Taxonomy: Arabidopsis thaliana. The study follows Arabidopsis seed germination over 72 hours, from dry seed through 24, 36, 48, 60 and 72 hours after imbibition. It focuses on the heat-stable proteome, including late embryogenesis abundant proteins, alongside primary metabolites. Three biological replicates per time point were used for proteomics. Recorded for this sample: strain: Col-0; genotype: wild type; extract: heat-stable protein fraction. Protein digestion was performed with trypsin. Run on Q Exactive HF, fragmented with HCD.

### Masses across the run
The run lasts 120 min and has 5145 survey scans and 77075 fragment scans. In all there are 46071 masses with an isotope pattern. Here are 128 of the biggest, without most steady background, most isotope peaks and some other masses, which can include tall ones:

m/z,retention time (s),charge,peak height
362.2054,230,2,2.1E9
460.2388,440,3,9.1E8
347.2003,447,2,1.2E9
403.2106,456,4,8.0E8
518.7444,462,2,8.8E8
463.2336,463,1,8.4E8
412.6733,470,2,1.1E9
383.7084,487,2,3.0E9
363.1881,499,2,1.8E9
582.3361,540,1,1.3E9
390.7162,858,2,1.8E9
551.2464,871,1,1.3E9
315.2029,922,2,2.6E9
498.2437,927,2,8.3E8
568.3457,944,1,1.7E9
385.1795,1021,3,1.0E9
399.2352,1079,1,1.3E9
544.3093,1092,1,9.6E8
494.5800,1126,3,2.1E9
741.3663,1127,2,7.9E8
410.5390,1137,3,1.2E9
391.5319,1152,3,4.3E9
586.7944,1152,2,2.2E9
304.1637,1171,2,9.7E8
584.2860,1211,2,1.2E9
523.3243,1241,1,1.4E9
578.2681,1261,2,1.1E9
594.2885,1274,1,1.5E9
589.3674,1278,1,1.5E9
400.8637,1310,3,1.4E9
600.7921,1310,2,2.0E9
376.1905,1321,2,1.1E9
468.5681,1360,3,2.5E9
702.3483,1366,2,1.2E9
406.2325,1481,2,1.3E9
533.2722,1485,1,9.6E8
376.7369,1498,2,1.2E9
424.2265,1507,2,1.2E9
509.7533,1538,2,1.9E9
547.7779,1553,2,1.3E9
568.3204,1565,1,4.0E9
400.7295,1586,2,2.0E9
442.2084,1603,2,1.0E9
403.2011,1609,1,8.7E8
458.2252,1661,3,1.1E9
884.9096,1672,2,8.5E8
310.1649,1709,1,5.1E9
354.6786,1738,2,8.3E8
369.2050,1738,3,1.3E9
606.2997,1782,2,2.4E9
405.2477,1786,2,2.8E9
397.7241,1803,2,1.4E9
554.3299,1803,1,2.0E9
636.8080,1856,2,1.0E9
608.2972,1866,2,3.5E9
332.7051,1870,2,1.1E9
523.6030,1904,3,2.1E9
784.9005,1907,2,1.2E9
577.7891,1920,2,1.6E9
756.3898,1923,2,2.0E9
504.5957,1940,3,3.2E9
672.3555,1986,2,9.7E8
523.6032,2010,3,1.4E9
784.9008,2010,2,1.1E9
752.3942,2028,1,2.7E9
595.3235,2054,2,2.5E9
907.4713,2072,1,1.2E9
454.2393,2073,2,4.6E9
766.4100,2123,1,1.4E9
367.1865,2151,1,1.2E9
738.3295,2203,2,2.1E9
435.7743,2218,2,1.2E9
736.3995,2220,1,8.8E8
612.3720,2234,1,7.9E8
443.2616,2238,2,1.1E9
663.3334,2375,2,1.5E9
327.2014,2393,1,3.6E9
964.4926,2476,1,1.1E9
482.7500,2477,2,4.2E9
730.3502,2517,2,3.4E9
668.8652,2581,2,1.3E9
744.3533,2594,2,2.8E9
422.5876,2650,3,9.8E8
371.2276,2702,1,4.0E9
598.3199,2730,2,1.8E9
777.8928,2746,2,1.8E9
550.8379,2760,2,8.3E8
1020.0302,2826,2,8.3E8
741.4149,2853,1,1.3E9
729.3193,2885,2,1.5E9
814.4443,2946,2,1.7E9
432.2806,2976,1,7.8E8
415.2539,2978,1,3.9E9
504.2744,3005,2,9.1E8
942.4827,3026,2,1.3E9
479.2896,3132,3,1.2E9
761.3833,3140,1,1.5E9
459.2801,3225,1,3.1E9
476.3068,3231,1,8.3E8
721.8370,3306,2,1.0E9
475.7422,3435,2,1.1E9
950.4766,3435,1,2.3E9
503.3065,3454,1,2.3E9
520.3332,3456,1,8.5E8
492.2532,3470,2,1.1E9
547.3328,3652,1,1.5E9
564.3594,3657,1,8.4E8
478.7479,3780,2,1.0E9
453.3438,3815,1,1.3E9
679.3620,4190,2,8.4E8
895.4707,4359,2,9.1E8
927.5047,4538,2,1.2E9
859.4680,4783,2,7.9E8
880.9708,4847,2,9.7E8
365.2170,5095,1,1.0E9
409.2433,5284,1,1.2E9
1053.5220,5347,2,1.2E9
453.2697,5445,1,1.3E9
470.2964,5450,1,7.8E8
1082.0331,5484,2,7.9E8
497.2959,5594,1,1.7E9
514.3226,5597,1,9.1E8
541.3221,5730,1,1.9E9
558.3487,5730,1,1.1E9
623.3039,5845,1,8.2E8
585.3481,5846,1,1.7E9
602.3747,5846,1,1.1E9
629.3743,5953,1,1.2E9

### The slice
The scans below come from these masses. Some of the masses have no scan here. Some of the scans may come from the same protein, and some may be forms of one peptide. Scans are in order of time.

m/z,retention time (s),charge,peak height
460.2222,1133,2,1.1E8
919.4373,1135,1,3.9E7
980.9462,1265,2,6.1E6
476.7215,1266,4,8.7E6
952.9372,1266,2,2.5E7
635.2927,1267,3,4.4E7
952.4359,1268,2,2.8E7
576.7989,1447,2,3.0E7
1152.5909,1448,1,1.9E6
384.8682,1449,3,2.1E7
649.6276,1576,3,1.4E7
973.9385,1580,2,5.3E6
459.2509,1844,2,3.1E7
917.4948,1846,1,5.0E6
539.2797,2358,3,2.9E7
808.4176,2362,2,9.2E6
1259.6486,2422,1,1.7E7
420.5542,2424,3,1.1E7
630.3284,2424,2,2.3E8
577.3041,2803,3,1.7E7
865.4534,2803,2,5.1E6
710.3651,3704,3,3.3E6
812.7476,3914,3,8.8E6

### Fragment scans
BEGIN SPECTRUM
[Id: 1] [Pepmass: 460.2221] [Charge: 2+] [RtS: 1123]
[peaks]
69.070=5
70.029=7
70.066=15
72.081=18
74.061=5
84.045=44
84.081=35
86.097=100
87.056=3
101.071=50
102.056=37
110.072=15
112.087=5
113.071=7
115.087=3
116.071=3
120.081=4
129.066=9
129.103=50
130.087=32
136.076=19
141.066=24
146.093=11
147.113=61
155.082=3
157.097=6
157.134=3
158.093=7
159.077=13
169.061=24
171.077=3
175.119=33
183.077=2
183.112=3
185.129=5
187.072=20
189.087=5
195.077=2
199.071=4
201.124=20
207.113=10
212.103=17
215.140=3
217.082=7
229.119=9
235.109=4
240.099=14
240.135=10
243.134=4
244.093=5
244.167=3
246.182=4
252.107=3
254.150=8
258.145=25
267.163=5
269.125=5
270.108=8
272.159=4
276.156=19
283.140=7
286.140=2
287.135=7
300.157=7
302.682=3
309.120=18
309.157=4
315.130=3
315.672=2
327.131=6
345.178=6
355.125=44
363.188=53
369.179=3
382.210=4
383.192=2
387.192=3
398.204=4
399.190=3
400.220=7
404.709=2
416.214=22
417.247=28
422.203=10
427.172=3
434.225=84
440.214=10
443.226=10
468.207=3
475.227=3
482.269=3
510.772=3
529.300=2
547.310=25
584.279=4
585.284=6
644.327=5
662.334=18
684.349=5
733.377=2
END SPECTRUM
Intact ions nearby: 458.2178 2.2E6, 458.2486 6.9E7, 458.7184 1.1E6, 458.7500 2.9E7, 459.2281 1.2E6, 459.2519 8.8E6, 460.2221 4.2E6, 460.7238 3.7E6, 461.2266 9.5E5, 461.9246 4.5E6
Fragment matches:
147.11  y1 +K
276.16  y2 +E
363.19  y3 +S
434.23  y4 +A
547.31  y5 +I
662.33  y6 +D
733.38  y7 +A
187.07  b2 +EG
129.10  y1-H2O
130.09  y1-NH3
258.15  y2-H2O
345.18  y3-H2O
416.21  y4-H2O
529.30  y5-H2O
644.33  y6-H2O
387.19  y8-NH3++
169.06  b2-H2O
240.10  b3-H2O
355.13  b4-H2O
468.21  b5-H2O
102.06  a1
159.08  a2
101.07  internal GA-CO
129.07  internal GA
157.13  internal IA-CO
185.13  internal IA
189.09  internal SE-CO
199.07  internal SE-H2O
201.12  internal DI-CO
217.08  internal SE
229.12  internal DI
244.09  internal GAD
254.15  internal IAS-H2O
272.16  internal IAS
300.16  internal ADI
84.05  immonium E-H2O
84.08  immonium K-NH3
86.10  immonium L/I
Peptide: EGADIASEK, 99%

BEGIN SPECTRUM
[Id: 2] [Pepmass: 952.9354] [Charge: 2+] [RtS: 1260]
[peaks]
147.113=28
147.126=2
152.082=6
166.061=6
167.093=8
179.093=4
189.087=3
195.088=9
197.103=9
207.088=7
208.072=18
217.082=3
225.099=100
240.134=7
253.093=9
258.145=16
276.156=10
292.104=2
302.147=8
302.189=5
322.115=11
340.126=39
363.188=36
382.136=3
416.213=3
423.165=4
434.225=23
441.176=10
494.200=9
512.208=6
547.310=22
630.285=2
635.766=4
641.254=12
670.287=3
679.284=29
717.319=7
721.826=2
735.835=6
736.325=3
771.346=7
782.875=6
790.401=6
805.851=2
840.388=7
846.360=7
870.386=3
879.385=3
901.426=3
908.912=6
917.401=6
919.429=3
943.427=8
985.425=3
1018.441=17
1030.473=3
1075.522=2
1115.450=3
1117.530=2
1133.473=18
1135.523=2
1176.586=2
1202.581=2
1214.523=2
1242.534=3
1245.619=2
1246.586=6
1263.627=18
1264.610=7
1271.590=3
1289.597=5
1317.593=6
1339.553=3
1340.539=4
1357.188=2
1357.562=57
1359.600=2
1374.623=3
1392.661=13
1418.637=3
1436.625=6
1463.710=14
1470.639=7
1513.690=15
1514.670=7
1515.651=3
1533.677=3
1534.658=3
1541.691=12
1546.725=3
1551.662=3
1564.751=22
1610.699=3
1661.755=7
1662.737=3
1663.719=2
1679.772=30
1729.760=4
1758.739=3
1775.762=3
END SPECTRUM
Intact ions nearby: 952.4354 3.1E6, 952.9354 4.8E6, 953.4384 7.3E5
Fragment matches:
147.11  y1 +K
276.16  y2 +E
363.19  y3 +S
434.23  y4 +A
547.31  y5 +I
790.40  y8 +GAD
919.43  y9 +E
1176.59  y11 +TR
1263.63  y12 +S
1392.66  y13 +E
1463.71  y14 +A
1564.75  y15 +T
782.88  y15++
1679.77  y16 +D
840.39  y16++
908.91  y17++ +H
225.10  b2 +SH
340.13  b3 +D
441.18  b4 +T
512.21  b5 +A
641.25  b6 +E
985.43  b9 +STR
1242.53  b12 +EGA
1357.56  b13 +D
679.28  b13++
1470.64  b14 +I
735.84  b14++
1541.69  b15 +A
771.35  b15++
879.39  b17++ +SE
258.15  y2-H2O
416.21  y4-H2O
901.43  y9-H2O
1245.62  y12-H2O
1246.59  y12-NH3
1546.73  y15-H2O
1661.76  y16-H2O
1662.74  y16-NH3
207.09  b2-H2O
322.12  b3-H2O
423.17  b4-H2O
494.20  b5-H2O
1339.55  b13-H2O
1340.54  b13-NH3
670.29  b13-H2O++
1610.70  b16-H2O
805.85  b16-H2O++
870.39  b17-H2O++
197.10  a2
1513.69  a15
943.43  prec-H2O++
189.09  internal ST
217.08  internal DT
253.09  internal HD
Peptide: SHDTAESTREGADIASEK with an M+1 precursor, 99%

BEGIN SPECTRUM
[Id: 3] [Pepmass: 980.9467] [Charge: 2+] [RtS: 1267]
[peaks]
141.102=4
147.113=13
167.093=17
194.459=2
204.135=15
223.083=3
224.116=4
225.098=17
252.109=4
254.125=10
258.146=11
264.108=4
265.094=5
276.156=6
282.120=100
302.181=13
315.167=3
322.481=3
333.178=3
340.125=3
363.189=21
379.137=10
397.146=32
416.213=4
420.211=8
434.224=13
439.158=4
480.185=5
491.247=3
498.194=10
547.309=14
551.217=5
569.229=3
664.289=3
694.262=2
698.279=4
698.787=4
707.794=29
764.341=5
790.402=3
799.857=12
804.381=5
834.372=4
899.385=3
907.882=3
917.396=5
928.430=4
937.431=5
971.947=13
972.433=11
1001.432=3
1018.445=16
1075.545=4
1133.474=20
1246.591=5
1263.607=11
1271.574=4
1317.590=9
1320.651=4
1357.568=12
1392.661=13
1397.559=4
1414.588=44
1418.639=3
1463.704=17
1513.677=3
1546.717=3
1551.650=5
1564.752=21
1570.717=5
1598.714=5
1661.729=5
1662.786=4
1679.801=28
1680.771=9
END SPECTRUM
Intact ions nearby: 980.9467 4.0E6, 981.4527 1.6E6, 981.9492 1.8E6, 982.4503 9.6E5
Fragment matches:
147.11  y1 +K
276.16  y2 +E
363.19  y3 +S
434.22  y4 +A
547.31  y5 +I
790.40  y8 +GAD
1075.55  y10 +RE
1263.61  y12 +ST
1392.66  y13 +E
1463.70  y14 +A
1564.75  y15 +T
1679.80  y16 +D
937.43  y17++ +H(cam)
282.12  b2 +SH(cam)
397.15  b3 +D
498.19  b4 +T
569.23  b5 +A
698.28  b6 +E
1414.59  b13
707.79  b13++
764.34  b14++ +I
1598.71  b15 +A
799.86  b15++
907.88  b17++ +SE
258.15  y2-H2O
416.21  y4-H2O
1246.59  y12-NH3
1546.72  y15-H2O
928.43  y17-H2O++
264.11  b2-H2O
379.14  b3-H2O
480.19  b4-H2O
551.22  b5-H2O
1397.56  b13-NH3
698.79  b13-H2O++
834.37  b16-H2O++
899.39  b17-NH3++
254.13  a2
1570.72  a15
971.95  prec-H2O++
972.43  prec-NH3++
Peptide: SH(cam)DTAESTREGADIASEK, 50% / (cam)-SHDTAESTREGADIASEK, 25%
Positional isomers that this scan does not fully resolve.

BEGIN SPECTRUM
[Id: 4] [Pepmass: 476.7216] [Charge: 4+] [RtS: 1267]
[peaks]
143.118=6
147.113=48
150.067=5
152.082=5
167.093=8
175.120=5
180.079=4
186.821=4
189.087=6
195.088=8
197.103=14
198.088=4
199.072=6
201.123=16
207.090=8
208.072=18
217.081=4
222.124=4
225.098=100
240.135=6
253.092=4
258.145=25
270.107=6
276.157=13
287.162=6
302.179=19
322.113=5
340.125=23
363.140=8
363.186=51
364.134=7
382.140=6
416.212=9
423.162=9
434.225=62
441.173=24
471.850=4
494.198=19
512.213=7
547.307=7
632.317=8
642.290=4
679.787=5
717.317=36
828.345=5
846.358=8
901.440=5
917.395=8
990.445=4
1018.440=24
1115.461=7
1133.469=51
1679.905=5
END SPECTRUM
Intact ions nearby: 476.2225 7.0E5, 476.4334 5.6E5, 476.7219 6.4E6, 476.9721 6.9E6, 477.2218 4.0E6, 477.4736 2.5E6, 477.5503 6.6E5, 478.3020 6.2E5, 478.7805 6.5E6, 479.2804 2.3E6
Relative to scan 1, the neutral mass is about 984.43 Da heavier. Shared peaks include scan 1's y1, y2, y3, y4 and y5.
Fragment matches:
147.11  y1 +K
276.16  y2 +E
363.19  y3 +S
434.23  y4 +A
547.31  y5 +I
632.32  y12++
225.10  b2 +SH
340.13  b3 +D
441.17  b4 +T
512.21  b5 +A
258.15  y2-H2O
416.21  y4-H2O
901.44  y9-H2O
207.09  b2-H2O
322.11  b3-H2O
423.16  b4-H2O
494.20  b5-H2O
197.10  a2
189.09  internal ST
199.07  internal DT-H2O
217.08  internal DT
253.09  internal HD
Peptide: SHDTAESTREGADIASEK, 99%

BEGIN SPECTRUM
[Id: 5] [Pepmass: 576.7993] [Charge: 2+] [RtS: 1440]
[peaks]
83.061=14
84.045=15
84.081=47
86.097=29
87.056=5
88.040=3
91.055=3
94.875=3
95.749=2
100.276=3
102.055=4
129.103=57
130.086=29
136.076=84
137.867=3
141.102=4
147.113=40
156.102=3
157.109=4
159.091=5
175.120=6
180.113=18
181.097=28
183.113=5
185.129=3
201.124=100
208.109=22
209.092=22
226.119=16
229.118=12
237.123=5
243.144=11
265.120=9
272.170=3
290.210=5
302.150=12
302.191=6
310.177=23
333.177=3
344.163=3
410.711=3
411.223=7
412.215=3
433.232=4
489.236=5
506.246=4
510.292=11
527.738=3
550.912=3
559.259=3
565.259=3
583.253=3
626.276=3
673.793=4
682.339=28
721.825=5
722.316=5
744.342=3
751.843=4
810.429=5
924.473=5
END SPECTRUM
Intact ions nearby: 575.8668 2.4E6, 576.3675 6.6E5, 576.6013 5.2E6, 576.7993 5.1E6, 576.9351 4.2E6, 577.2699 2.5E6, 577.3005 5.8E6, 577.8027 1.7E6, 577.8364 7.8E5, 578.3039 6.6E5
Fragment matches:
147.11  y1 +K
310.18  y2 +Y
411.22  y3 +T
510.29  y4 +V
682.34  y6 +GD
810.43  y7 +K
924.47  y8 +N
229.12  b2 +DI
129.10  y1-H2O
130.09  y1-NH3
626.28  b6-NH3
88.04  a1
201.12  a2
237.12  internal TY-CO
243.14  internal NK
265.12  internal TY
84.08  immonium K-NH3
86.10  immonium L/I
87.06  immonium N
136.08  immonium Y
Peptide: DINKGDVTYK, 95%

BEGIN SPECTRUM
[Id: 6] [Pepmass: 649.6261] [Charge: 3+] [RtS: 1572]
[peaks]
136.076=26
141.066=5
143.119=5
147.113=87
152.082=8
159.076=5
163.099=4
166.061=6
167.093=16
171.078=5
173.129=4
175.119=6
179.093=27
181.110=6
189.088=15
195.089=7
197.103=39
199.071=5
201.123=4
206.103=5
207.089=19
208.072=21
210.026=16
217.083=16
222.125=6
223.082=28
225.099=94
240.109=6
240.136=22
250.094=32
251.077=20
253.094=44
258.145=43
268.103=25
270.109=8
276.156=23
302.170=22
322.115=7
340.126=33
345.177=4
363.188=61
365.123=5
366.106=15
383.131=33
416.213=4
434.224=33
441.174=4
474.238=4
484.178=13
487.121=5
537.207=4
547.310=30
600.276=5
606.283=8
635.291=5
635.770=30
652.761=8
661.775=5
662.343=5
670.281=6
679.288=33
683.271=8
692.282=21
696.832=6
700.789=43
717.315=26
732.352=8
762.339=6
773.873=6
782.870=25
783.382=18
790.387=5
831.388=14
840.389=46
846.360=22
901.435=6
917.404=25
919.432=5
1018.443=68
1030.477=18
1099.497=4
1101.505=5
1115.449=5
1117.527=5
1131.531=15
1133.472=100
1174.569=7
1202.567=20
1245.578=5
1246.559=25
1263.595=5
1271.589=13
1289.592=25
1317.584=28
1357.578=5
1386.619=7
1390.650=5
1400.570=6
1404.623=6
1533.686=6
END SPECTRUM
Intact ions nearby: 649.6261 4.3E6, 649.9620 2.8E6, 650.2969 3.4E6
Against scan 4, this peptide measures about 43.00 Da heavier. The peaks in common include scan 4's y1, y2, y3, y4 and y5. Shifted by that mass: scan 4's b2 to 268.10, b3 to 383.13, b4 to 484.18.
Fragment matches:
147.11  y1 +K
276.16  y2 +E
363.19  y3 +S
434.22  y4 +A
547.31  y5 +I
662.34  y6 +D
790.39  y8 +GA
919.43  y9 +E
696.83  y13++
732.35  y14++ +A
782.87  y15++ +T
840.39  y16++ +D
606.28  y17+++ +H
268.10  b2 +(carb)-SH
383.13  b3 +D
484.18  b4 +T
1400.57  b13
700.79  b13++
258.15  y2-H2O
345.18  y3-H2O
416.21  y4-H2O
901.44  y9-H2O
773.87  y15-H2O++
831.39  y16-H2O++
250.09  b2-H2O
365.12  b3-H2O
537.21  b5-H2O
692.28  b13-NH3++
240.11  a2
Peptide: (carb)-SHDTAESTREGADIASEK, 85%

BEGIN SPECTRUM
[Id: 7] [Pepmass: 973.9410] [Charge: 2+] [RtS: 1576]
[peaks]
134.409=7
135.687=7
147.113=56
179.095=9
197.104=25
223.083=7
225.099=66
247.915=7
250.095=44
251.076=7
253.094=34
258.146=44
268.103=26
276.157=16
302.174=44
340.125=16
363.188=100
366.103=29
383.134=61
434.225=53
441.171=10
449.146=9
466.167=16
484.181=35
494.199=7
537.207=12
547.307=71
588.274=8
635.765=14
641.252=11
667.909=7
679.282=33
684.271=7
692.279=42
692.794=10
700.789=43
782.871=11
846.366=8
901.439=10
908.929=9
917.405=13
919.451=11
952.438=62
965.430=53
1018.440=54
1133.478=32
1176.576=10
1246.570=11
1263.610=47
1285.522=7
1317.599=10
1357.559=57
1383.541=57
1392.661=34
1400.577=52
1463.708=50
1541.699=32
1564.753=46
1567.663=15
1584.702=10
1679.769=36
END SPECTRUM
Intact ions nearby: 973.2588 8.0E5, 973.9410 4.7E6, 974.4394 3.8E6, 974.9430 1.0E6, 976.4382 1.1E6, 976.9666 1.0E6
The same neutral mass as scan 6, at another charge and at about the same time. Shared peaks include scan 6's b13++, y1, y2, y3, y4, y5, y9 and y15++.
Fragment matches:
147.11  y1 +K
276.16  y2 +E
363.19  y3 +S
434.23  y4 +A
547.31  y5 +I
919.45  y9
1176.58  y11 +TR
1263.61  y12 +S
1392.66  y13 +E
1463.71  y14 +A
1564.75  y15 +T
782.87  y15++
1679.77  y16 +D
908.93  y17++ +H
268.10  b2 +(carb)-SH
383.13  b3 +D
484.18  b4 +T
684.27  b6 +AE
1285.52  b12
1400.58  b13 +D
700.79  b13++
1584.70  b15 +IA
258.15  y2-H2O
901.44  y9-H2O
1246.57  y12-NH3
250.10  b2-H2O
466.17  b4-H2O
537.21  b5-H2O
1383.54  b13-NH3
692.28  b13-NH3++
1567.66  b15-NH3
965.43  prec-NH3++
225.10  internal HD-CO
253.09  internal HD
Peptide: (carb)-SHDTAESTREGADIASEK, 90%

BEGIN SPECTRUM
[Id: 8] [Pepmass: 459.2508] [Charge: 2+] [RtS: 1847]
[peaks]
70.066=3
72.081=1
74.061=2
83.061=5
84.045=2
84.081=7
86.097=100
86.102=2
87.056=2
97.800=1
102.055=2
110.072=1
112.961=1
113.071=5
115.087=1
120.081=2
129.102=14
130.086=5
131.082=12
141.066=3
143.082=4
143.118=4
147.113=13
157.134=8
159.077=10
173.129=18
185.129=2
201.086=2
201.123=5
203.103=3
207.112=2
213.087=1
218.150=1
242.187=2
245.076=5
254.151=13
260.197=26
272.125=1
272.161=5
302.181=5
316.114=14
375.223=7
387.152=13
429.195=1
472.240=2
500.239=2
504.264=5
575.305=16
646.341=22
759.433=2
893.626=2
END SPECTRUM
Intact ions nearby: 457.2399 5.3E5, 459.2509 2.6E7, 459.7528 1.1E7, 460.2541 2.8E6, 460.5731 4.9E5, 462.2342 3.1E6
Fragment matches:
147.11  y1 +K
260.20  y2 +L
375.22  y3 +D
504.26  y4 +E
575.31  y5 +A
646.34  y6 +A
759.43  y7 +L
159.08  b2 +AS
272.16  b3 +L
129.10  y1-H2O
130.09  y1-NH3
242.19  y2-H2O
141.07  b2-H2O
254.15  b3-H2O
131.08  a2
115.09  internal AA-CO
143.08  internal AA
157.13  internal LA-CO
173.13  internal SL-CO
185.13  internal LA
201.09  internal AE
201.12  internal SL
245.08  internal ED
272.13  internal AAE
316.11  internal AED
387.15  internal AAED
84.05  immonium E-H2O
84.08  immonium K-NH3
86.10  immonium L/I
102.06  immonium E
Peptide: ASLAAEDLK, 99%

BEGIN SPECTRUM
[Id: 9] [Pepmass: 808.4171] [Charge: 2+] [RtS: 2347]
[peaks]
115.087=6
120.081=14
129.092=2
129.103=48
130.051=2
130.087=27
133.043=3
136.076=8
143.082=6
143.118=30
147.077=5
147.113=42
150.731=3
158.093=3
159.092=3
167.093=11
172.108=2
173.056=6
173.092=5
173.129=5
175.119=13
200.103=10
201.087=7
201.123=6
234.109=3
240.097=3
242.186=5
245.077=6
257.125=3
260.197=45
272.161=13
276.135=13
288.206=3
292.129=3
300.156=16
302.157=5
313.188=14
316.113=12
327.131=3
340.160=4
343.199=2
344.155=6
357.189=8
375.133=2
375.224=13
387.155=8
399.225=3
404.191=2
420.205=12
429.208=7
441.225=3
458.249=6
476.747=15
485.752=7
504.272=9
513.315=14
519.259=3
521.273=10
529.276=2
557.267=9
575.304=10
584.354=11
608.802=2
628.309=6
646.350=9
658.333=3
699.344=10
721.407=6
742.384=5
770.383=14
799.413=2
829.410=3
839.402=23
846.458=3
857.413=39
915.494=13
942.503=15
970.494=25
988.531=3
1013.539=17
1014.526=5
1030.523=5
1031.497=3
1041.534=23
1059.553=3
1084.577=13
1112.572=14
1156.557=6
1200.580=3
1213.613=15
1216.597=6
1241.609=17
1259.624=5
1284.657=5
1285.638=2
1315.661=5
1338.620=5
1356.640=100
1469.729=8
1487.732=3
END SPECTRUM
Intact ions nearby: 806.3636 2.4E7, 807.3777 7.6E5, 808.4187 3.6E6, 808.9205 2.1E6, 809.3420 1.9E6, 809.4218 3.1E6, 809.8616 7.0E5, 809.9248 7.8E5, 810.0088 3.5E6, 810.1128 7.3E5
Relative to scan 8, this peptide measures about 698.33 Da heavier. The peaks in common include that scan's y1, y2, y3, y4, y5 and y6. Moved by the same mass: that scan's b2 to 857.41 (b9 here), b3 to 970.49 (b10 here).
Fragment matches:
147.11  y1 +K
260.20  y2 +L
375.22  y3 +D
504.27  y4 +E
575.30  y5 +A
646.35  y6 +A
846.46  y8 +SL
988.53  y10 +AA
201.09  b2 +AE
357.19  b3 +R
557.27  b5 +AE
628.31  b6 +A
699.34  b7 +A
770.38  b8 +A
857.41  b9 +S
429.21  b9++
970.49  b10 +L
485.75  b10++
1041.53  b11 +A
521.27  b11++
1112.57  b12 +A
1241.61  b13 +E
1356.64  b14 +D
1469.73  b15 +L
129.10  y1-H2O
130.09  y1-NH3
242.19  y2-H2O
340.16  b3-NH3
839.40  b9-H2O
420.21  b9-H2O++
476.75  b10-H2O++
1338.62  b14-H2O
173.09  a2
529.28  a5
742.38  a8
942.50  a10
1013.54  a11
1084.58  a12
1213.61  a13
799.41  prec-H2O++
115.09  internal AA-CO
143.08  internal AA
173.13  internal SL-CO
201.12  internal SL
245.08  internal ED
272.16  internal ASL
316.11  internal AED
343.20  internal AASL
Peptide: AERAEAAASLAAEDLK, 99%

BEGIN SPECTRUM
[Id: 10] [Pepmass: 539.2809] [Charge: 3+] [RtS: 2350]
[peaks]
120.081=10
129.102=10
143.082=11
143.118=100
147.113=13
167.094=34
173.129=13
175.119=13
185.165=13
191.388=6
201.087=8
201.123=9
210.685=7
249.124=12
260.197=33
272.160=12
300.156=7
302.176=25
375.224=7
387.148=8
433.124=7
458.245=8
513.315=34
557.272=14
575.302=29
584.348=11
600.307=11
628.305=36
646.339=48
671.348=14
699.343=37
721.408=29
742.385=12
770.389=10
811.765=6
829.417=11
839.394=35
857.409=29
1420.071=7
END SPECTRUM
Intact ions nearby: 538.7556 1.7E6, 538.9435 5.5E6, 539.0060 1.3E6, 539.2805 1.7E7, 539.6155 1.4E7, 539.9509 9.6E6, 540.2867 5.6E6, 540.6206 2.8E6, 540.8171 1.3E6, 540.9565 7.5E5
Same neutral mass as scan 9, at another charge and at about the same time. Recurring here: that scan's b6, b7, b9, y1, y2, y3, y5 and y6.
Fragment matches:
147.11  y1 +K
260.20  y2 +L
375.22  y3 +D
575.30  y5 +AE
646.34  y6 +A
201.09  b2 +AE
557.27  b5 +RAE
628.31  b6 +A
699.34  b7 +A
857.41  b9 +AS
129.10  y1-H2O
839.39  b9-H2O
600.31  a6
671.35  a7
829.42  a9
143.08  internal AA
173.13  internal SL-CO
201.12  internal SL
272.16  internal ASL
387.15  internal AAED
Peptide: AERAEAAASLAAEDLK, 99%

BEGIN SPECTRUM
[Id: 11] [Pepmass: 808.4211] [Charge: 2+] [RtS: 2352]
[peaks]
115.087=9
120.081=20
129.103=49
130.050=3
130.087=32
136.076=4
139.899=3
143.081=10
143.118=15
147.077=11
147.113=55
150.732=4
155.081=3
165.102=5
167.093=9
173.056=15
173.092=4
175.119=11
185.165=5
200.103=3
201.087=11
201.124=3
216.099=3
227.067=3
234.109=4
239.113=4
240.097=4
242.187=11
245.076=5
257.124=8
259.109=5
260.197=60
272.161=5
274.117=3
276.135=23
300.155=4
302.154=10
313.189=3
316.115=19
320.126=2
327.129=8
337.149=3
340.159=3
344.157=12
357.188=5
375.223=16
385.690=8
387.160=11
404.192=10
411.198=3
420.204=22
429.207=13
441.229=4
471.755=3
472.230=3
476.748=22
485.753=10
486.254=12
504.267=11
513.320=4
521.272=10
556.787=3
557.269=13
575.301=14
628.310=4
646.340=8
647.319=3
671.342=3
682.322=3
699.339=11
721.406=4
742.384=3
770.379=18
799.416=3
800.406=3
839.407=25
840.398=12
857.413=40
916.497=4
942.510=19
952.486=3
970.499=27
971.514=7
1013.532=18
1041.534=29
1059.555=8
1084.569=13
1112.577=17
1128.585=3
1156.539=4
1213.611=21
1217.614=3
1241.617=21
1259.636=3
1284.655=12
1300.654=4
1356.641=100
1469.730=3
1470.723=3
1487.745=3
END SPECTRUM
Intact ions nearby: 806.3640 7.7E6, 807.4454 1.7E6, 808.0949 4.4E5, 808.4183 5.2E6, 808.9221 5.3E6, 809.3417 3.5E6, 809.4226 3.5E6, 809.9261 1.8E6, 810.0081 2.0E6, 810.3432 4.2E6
The same neutral mass as scan 10, in a different charge state and at about the same time. The peaks in common include that scan's b6, b7, b9, y1, y2, y3, y5 and y6.
Fragment matches:
147.11  y1 +K
260.20  y2 +L
375.22  y3 +D
504.27  y4 +E
575.30  y5 +A
646.34  y6 +A
1059.56  y11
1259.64  y13 +AE
201.09  b2 +AE
357.19  b3 +R
557.27  b5 +AE
628.31  b6 +A
699.34  b7 +A
770.38  b8 +A
385.69  b8++
857.41  b9 +S
429.21  b9++
970.50  b10 +L
485.75  b10++
1041.53  b11 +A
521.27  b11++
1112.58  b12 +A
556.79  b12++
1241.62  b13 +E
1356.64  b14 +D
1469.73  b15 +L
129.10  y1-H2O
130.09  y1-NH3
242.19  y2-H2O
486.25  y4-H2O
971.51  y10-NH3
340.16  b3-NH3
411.20  b4-NH3
682.32  b7-NH3
839.41  b9-H2O
420.20  b9-H2O++
952.49  b10-H2O
476.75  b10-H2O++
173.09  a2
742.38  a8
1013.53  a11
1084.57  a12
1213.61  a13
799.42  prec-H2O++
115.09  internal AA-CO
143.08  internal AA
201.12  internal SL
227.07  internal ED-H2O
245.08  internal ED
272.16  internal ASL
316.12  internal AED
1470.72  b15 M+1
Peptide: AERAEAAASLAAEDLK, 99%

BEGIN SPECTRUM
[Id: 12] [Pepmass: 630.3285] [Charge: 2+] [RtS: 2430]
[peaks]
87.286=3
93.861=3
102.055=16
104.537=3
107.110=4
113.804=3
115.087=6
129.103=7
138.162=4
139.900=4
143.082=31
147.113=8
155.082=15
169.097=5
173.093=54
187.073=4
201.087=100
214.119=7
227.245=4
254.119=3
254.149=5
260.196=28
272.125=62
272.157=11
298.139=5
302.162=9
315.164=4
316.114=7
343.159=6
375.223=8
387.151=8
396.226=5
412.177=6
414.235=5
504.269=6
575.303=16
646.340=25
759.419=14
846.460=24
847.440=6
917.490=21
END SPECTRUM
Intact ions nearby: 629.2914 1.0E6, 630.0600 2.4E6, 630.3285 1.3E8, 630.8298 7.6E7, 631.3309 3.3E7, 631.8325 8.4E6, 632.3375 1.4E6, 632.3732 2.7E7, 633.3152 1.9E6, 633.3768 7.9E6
Compared with scan 8, the neutral mass is about 342.16 Da heavier. Recurring here: scan 8's y1, y2, y3, y4, y5, y6 and y7.
Fragment matches:
147.11  y1 +K
260.20  y2 +L
375.22  y3 +D
504.27  y4 +E
575.30  y5 +A
646.34  y6 +A
759.42  y7 +L
846.46  y8 +S
917.49  y9 +A
201.09  b2 +AE
272.13  b3 +A
343.16  b4 +A
129.10  y1-H2O
315.16  y6-NH3++
173.09  a2
115.09  internal AA-CO
143.08  internal AA
214.12  internal AAA
316.11  internal AED
387.15  internal AAED
102.06  immonium E
Peptide: AEAAASLAAEDLK, 99%

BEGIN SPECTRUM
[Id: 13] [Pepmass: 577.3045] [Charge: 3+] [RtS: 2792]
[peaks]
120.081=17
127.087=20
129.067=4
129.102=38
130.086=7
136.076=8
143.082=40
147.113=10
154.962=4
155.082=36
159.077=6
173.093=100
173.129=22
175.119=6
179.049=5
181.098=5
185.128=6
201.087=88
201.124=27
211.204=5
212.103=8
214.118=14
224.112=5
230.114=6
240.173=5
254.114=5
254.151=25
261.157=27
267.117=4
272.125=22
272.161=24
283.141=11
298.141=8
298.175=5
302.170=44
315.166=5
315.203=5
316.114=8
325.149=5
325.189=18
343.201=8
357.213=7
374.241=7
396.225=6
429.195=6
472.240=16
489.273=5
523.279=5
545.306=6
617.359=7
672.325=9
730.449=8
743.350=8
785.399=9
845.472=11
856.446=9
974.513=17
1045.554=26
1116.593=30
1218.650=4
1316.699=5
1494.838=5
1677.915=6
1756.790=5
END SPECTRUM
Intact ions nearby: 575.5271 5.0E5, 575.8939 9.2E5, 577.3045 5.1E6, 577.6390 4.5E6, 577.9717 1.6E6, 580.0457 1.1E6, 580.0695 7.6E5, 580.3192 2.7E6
Relative to scan 12, this peptide measures about 470.25 Da heavier. Recurring here: that scan's b2, b3 and y1. Shifted by that mass: scan 12's y2 to 730.45 (y6 here), y3 to 845.47 (y7 here), y4 to 974.51 (y8 here), y5 to 1045.55 (y9 here), y6 to 1116.59 (y10 here).
Fragment matches:
147.11  y1 +K
261.16  y2 +N
374.24  y3 +I
489.27  y4 +D
617.36  y5 +K
730.45  y6 +L
845.47  y7 +D
974.51  y8 +E
1045.55  y9 +A
523.28  y9++
1116.59  y10 +A
1316.70  y12 +SL
201.09  b2 +AE
272.13  b3 +A
129.10  y1-H2O
130.09  y1-NH3
357.21  y3-NH3
472.24  y4-NH3
254.11  b3-H2O
325.15  b4-H2O
173.09  a2
143.08  internal AA
159.08  internal AS
173.13  internal SL-CO
185.13  internal LA
201.12  internal SL
212.10  internal AAS-H2O
214.12  internal AAA
230.11  internal AAS
254.15  internal ASL-H2O
272.16  internal ASL
316.11  internal AED
343.20  internal AASL
Peptide: AEAAASLAAEDLKDINK, 99%

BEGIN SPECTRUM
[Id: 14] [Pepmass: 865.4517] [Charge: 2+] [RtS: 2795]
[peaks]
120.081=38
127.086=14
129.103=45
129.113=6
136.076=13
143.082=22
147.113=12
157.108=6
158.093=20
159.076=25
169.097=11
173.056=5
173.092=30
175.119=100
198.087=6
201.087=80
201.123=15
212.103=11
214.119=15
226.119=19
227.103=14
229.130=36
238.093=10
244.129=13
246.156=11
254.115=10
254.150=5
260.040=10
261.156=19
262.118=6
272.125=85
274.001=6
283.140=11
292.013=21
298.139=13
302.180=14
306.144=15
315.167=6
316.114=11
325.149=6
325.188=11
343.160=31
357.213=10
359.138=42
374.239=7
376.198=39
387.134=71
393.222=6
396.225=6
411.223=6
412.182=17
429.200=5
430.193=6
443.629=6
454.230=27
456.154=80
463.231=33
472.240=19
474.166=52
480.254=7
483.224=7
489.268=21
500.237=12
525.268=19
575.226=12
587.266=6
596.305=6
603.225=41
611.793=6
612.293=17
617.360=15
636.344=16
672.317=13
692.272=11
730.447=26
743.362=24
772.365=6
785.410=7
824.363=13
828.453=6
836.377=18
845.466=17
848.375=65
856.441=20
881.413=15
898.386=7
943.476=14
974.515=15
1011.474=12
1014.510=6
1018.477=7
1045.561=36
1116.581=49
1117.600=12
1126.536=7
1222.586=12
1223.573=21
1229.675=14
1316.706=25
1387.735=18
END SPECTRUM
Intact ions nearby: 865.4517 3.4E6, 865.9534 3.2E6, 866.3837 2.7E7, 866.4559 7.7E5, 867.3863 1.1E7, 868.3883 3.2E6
The same neutral mass as scan 13, in a different charge state and at about the same time. The peaks in common include scan 13's y4, y5, y6, y7, y8, y9, y10 and y12.
Fragment matches:
147.11  y1 +K
261.16  y2 +N
374.24  y3 +I
489.27  y4 +D
617.36  y5 +K
730.45  y6 +L
845.47  y7 +D
974.52  y8 +E
1045.56  y9 +A
1116.58  y10 +A
1229.68  y11 +L
1316.71  y12 +S
1387.74  y13 +A
201.09  b2 +AE
272.13  b3 +A
343.16  b4 +A
129.10  y1-H2O
357.21  y3-NH3
472.24  y4-NH3
828.45  y7-NH3
254.12  b3-H2O
325.15  b4-H2O
483.22  b6-H2O
596.31  b7-H2O
173.09  a2
244.13  a3
315.17  a4
856.44  prec-H2O++
214.12  internal AAA
316.11  internal AED
429.20  internal AEDL
Peptide: AEAAASLAAEDLKDINK, 99%

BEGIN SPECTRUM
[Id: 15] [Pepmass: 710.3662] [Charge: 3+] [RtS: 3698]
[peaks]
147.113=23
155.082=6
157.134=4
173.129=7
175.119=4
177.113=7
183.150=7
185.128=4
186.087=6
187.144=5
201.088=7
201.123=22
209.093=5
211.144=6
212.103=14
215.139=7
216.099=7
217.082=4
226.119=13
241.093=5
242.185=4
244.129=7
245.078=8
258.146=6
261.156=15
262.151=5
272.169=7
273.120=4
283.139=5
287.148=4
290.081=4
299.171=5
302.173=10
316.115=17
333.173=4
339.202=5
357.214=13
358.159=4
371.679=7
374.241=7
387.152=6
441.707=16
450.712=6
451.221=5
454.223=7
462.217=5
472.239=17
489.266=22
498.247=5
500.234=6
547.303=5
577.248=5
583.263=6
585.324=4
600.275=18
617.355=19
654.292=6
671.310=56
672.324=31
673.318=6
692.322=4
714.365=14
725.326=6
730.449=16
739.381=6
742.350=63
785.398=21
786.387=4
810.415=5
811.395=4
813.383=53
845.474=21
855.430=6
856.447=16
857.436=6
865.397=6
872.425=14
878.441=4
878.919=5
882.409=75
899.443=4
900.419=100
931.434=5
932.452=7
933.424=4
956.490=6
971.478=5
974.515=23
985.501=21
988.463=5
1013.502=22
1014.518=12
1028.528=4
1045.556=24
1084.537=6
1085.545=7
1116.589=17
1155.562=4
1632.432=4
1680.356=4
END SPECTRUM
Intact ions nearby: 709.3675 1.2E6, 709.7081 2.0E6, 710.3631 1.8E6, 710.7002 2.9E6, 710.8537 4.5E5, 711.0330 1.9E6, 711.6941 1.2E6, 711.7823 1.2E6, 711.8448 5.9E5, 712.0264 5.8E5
Compared with scan 13, the neutral mass is about 399.19 Da heavier. Shared peaks include that scan's y3, y4, y5, y6, y7, y8, y9 and y10. Shifted by that mass: scan 13's b2 to 600.28 (b5 here), b3 to 671.31 (b6 here).
Fragment matches:
147.11  y1 +K
261.16  y2 +N
374.24  y3 +I
489.27  y4 +D
617.36  y5 +K
730.45  y6 +L
845.47  y7 +D
974.52  y8 +E
1045.56  y9 +A
1116.59  y10 +A
600.28  b5
671.31  b6 +A
742.35  b7 +A
371.68  b7++
813.38  b8 +A
900.42  b9 +S
450.71  b9++
1013.50  b10 +L
1084.54  b11 +A
244.13  y2-NH3
357.21  y3-NH3
472.24  y4-NH3
1028.53  y9-NH3
856.45  y17-H2O++
654.29  b6-NH3
725.33  b7-NH3
882.41  b9-H2O
441.71  b9-H2O++
498.25  b10-H2O++
216.10  a2
872.43  a9
985.50  a10
157.13  internal LA-CO
173.13  internal SL-CO
185.13  internal LA
201.09  internal AE
201.12  internal SL
217.08  internal ED-CO
242.19  internal LK
245.08  internal ED
316.12  internal AED
358.16  internal EDL
387.15  internal AAED
1085.55  b11 M+1
Peptide: (carb)-AERAEAAASLAAEDLKDINK, 80%

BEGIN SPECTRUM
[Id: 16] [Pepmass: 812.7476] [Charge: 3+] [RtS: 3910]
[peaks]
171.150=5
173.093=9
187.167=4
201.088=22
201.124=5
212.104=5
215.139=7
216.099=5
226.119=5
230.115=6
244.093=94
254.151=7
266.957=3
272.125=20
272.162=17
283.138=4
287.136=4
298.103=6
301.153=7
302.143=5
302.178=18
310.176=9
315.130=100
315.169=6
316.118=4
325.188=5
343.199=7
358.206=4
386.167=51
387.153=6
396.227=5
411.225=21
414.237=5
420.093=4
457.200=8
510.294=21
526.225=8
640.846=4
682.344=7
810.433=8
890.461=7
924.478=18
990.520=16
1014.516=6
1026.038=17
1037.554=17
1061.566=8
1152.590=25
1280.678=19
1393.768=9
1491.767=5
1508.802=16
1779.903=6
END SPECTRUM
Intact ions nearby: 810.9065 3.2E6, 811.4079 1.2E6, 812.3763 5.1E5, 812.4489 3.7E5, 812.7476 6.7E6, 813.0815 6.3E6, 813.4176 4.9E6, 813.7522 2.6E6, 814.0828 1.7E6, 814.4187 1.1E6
Compared with scan 5, this peptide measures about 1283.64 Da heavier. Recurring here: scan 5's y2, y3, y4, y6, y7 and y8.
Fragment matches:
310.18  y2 +YK
411.23  y3 +T
510.29  y4 +V
682.34  y6 +GD
810.43  y7 +K
924.48  y8 +N
1037.55  y9 +I
1152.59  y10 +D
1280.68  y11 +K
640.85  y11++
1393.77  y12 +L
1508.80  y13 +D
1779.90  y16 +AAE
890.46  y16++
990.52  y18++ +SL
1026.04  y19++ +A
1061.57  y20++ +A
244.09  b2 +(carb)-AE
315.13  b3 +A
386.17  b4 +A
457.20  b5 +A
1491.77  y13-NH3
526.23  b6-H2O
216.10  a2
287.14  a3
173.09  internal EA-CO
201.09  internal EA
201.12  internal SL
212.10  internal AAS-H2O
230.12  internal AAS
254.15  internal ASL-H2O
272.13  internal EAA
272.16  internal ASL
301.15  internal KGD
343.20  internal AASL
387.15  internal AAED
Peptide: (carb)-AEAAASLAAEDLKDINKGDVTYK, 90%

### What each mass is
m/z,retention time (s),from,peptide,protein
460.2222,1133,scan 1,EGADIASEK,At3g53040
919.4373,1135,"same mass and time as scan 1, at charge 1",EGADIASEK,At3g53040
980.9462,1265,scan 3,SH(cam)DTAESTREGADIASEK (only a guess),"At3g53040, if the peptide is right"
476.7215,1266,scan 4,SHDTAESTREGADIASEK,At3g53040
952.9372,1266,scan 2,SHDTAESTREGADIASEK with an M+1 precursor,At3g53040
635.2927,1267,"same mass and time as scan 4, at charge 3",SHDTAESTREGADIASEK,At3g53040
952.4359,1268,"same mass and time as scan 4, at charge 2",SHDTAESTREGADIASEK,At3g53040
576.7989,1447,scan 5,DINKGDVTYK,At3g53040
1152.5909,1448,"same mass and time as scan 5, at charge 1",DINKGDVTYK,At3g53040
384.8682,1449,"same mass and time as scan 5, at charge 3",DINKGDVTYK,At3g53040
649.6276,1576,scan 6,(carb)-SHDTAESTREGADIASEK,At3g53040
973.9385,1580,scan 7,(carb)-SHDTAESTREGADIASEK,At3g53040
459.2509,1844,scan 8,ASLAAEDLK,At3g53040
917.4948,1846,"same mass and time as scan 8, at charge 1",ASLAAEDLK,At3g53040
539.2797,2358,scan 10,AERAEAAASLAAEDLK,At3g53040
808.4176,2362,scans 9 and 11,AERAEAAASLAAEDLK,At3g53040
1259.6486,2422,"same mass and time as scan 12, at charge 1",AEAAASLAAEDLK,At3g53040
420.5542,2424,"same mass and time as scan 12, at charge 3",AEAAASLAAEDLK,At3g53040
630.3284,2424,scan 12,AEAAASLAAEDLK,At3g53040
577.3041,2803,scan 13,AEAAASLAAEDLKDINK,At3g53040
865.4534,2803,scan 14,AEAAASLAAEDLKDINK,At3g53040
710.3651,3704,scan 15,(carb)-AERAEAAASLAAEDLKDINK (uncertain),"At3g53040, if the peptide is right"
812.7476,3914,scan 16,(carb)-AEAAASLAAEDLKDINKGDVTYK,At3g53040

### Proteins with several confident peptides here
- Scans 1, 2, 4, 5, 6, 7, 8, 9, 10, 11, 12, 13, 14 and 16: 8 peptides of Late embryogenesis abundant protein At3g53040 (At3g53040, Q9LF88). These scans cover residues 14-39 and 73-90 of its 479 residues. Scans 3 and 15 may belong here too.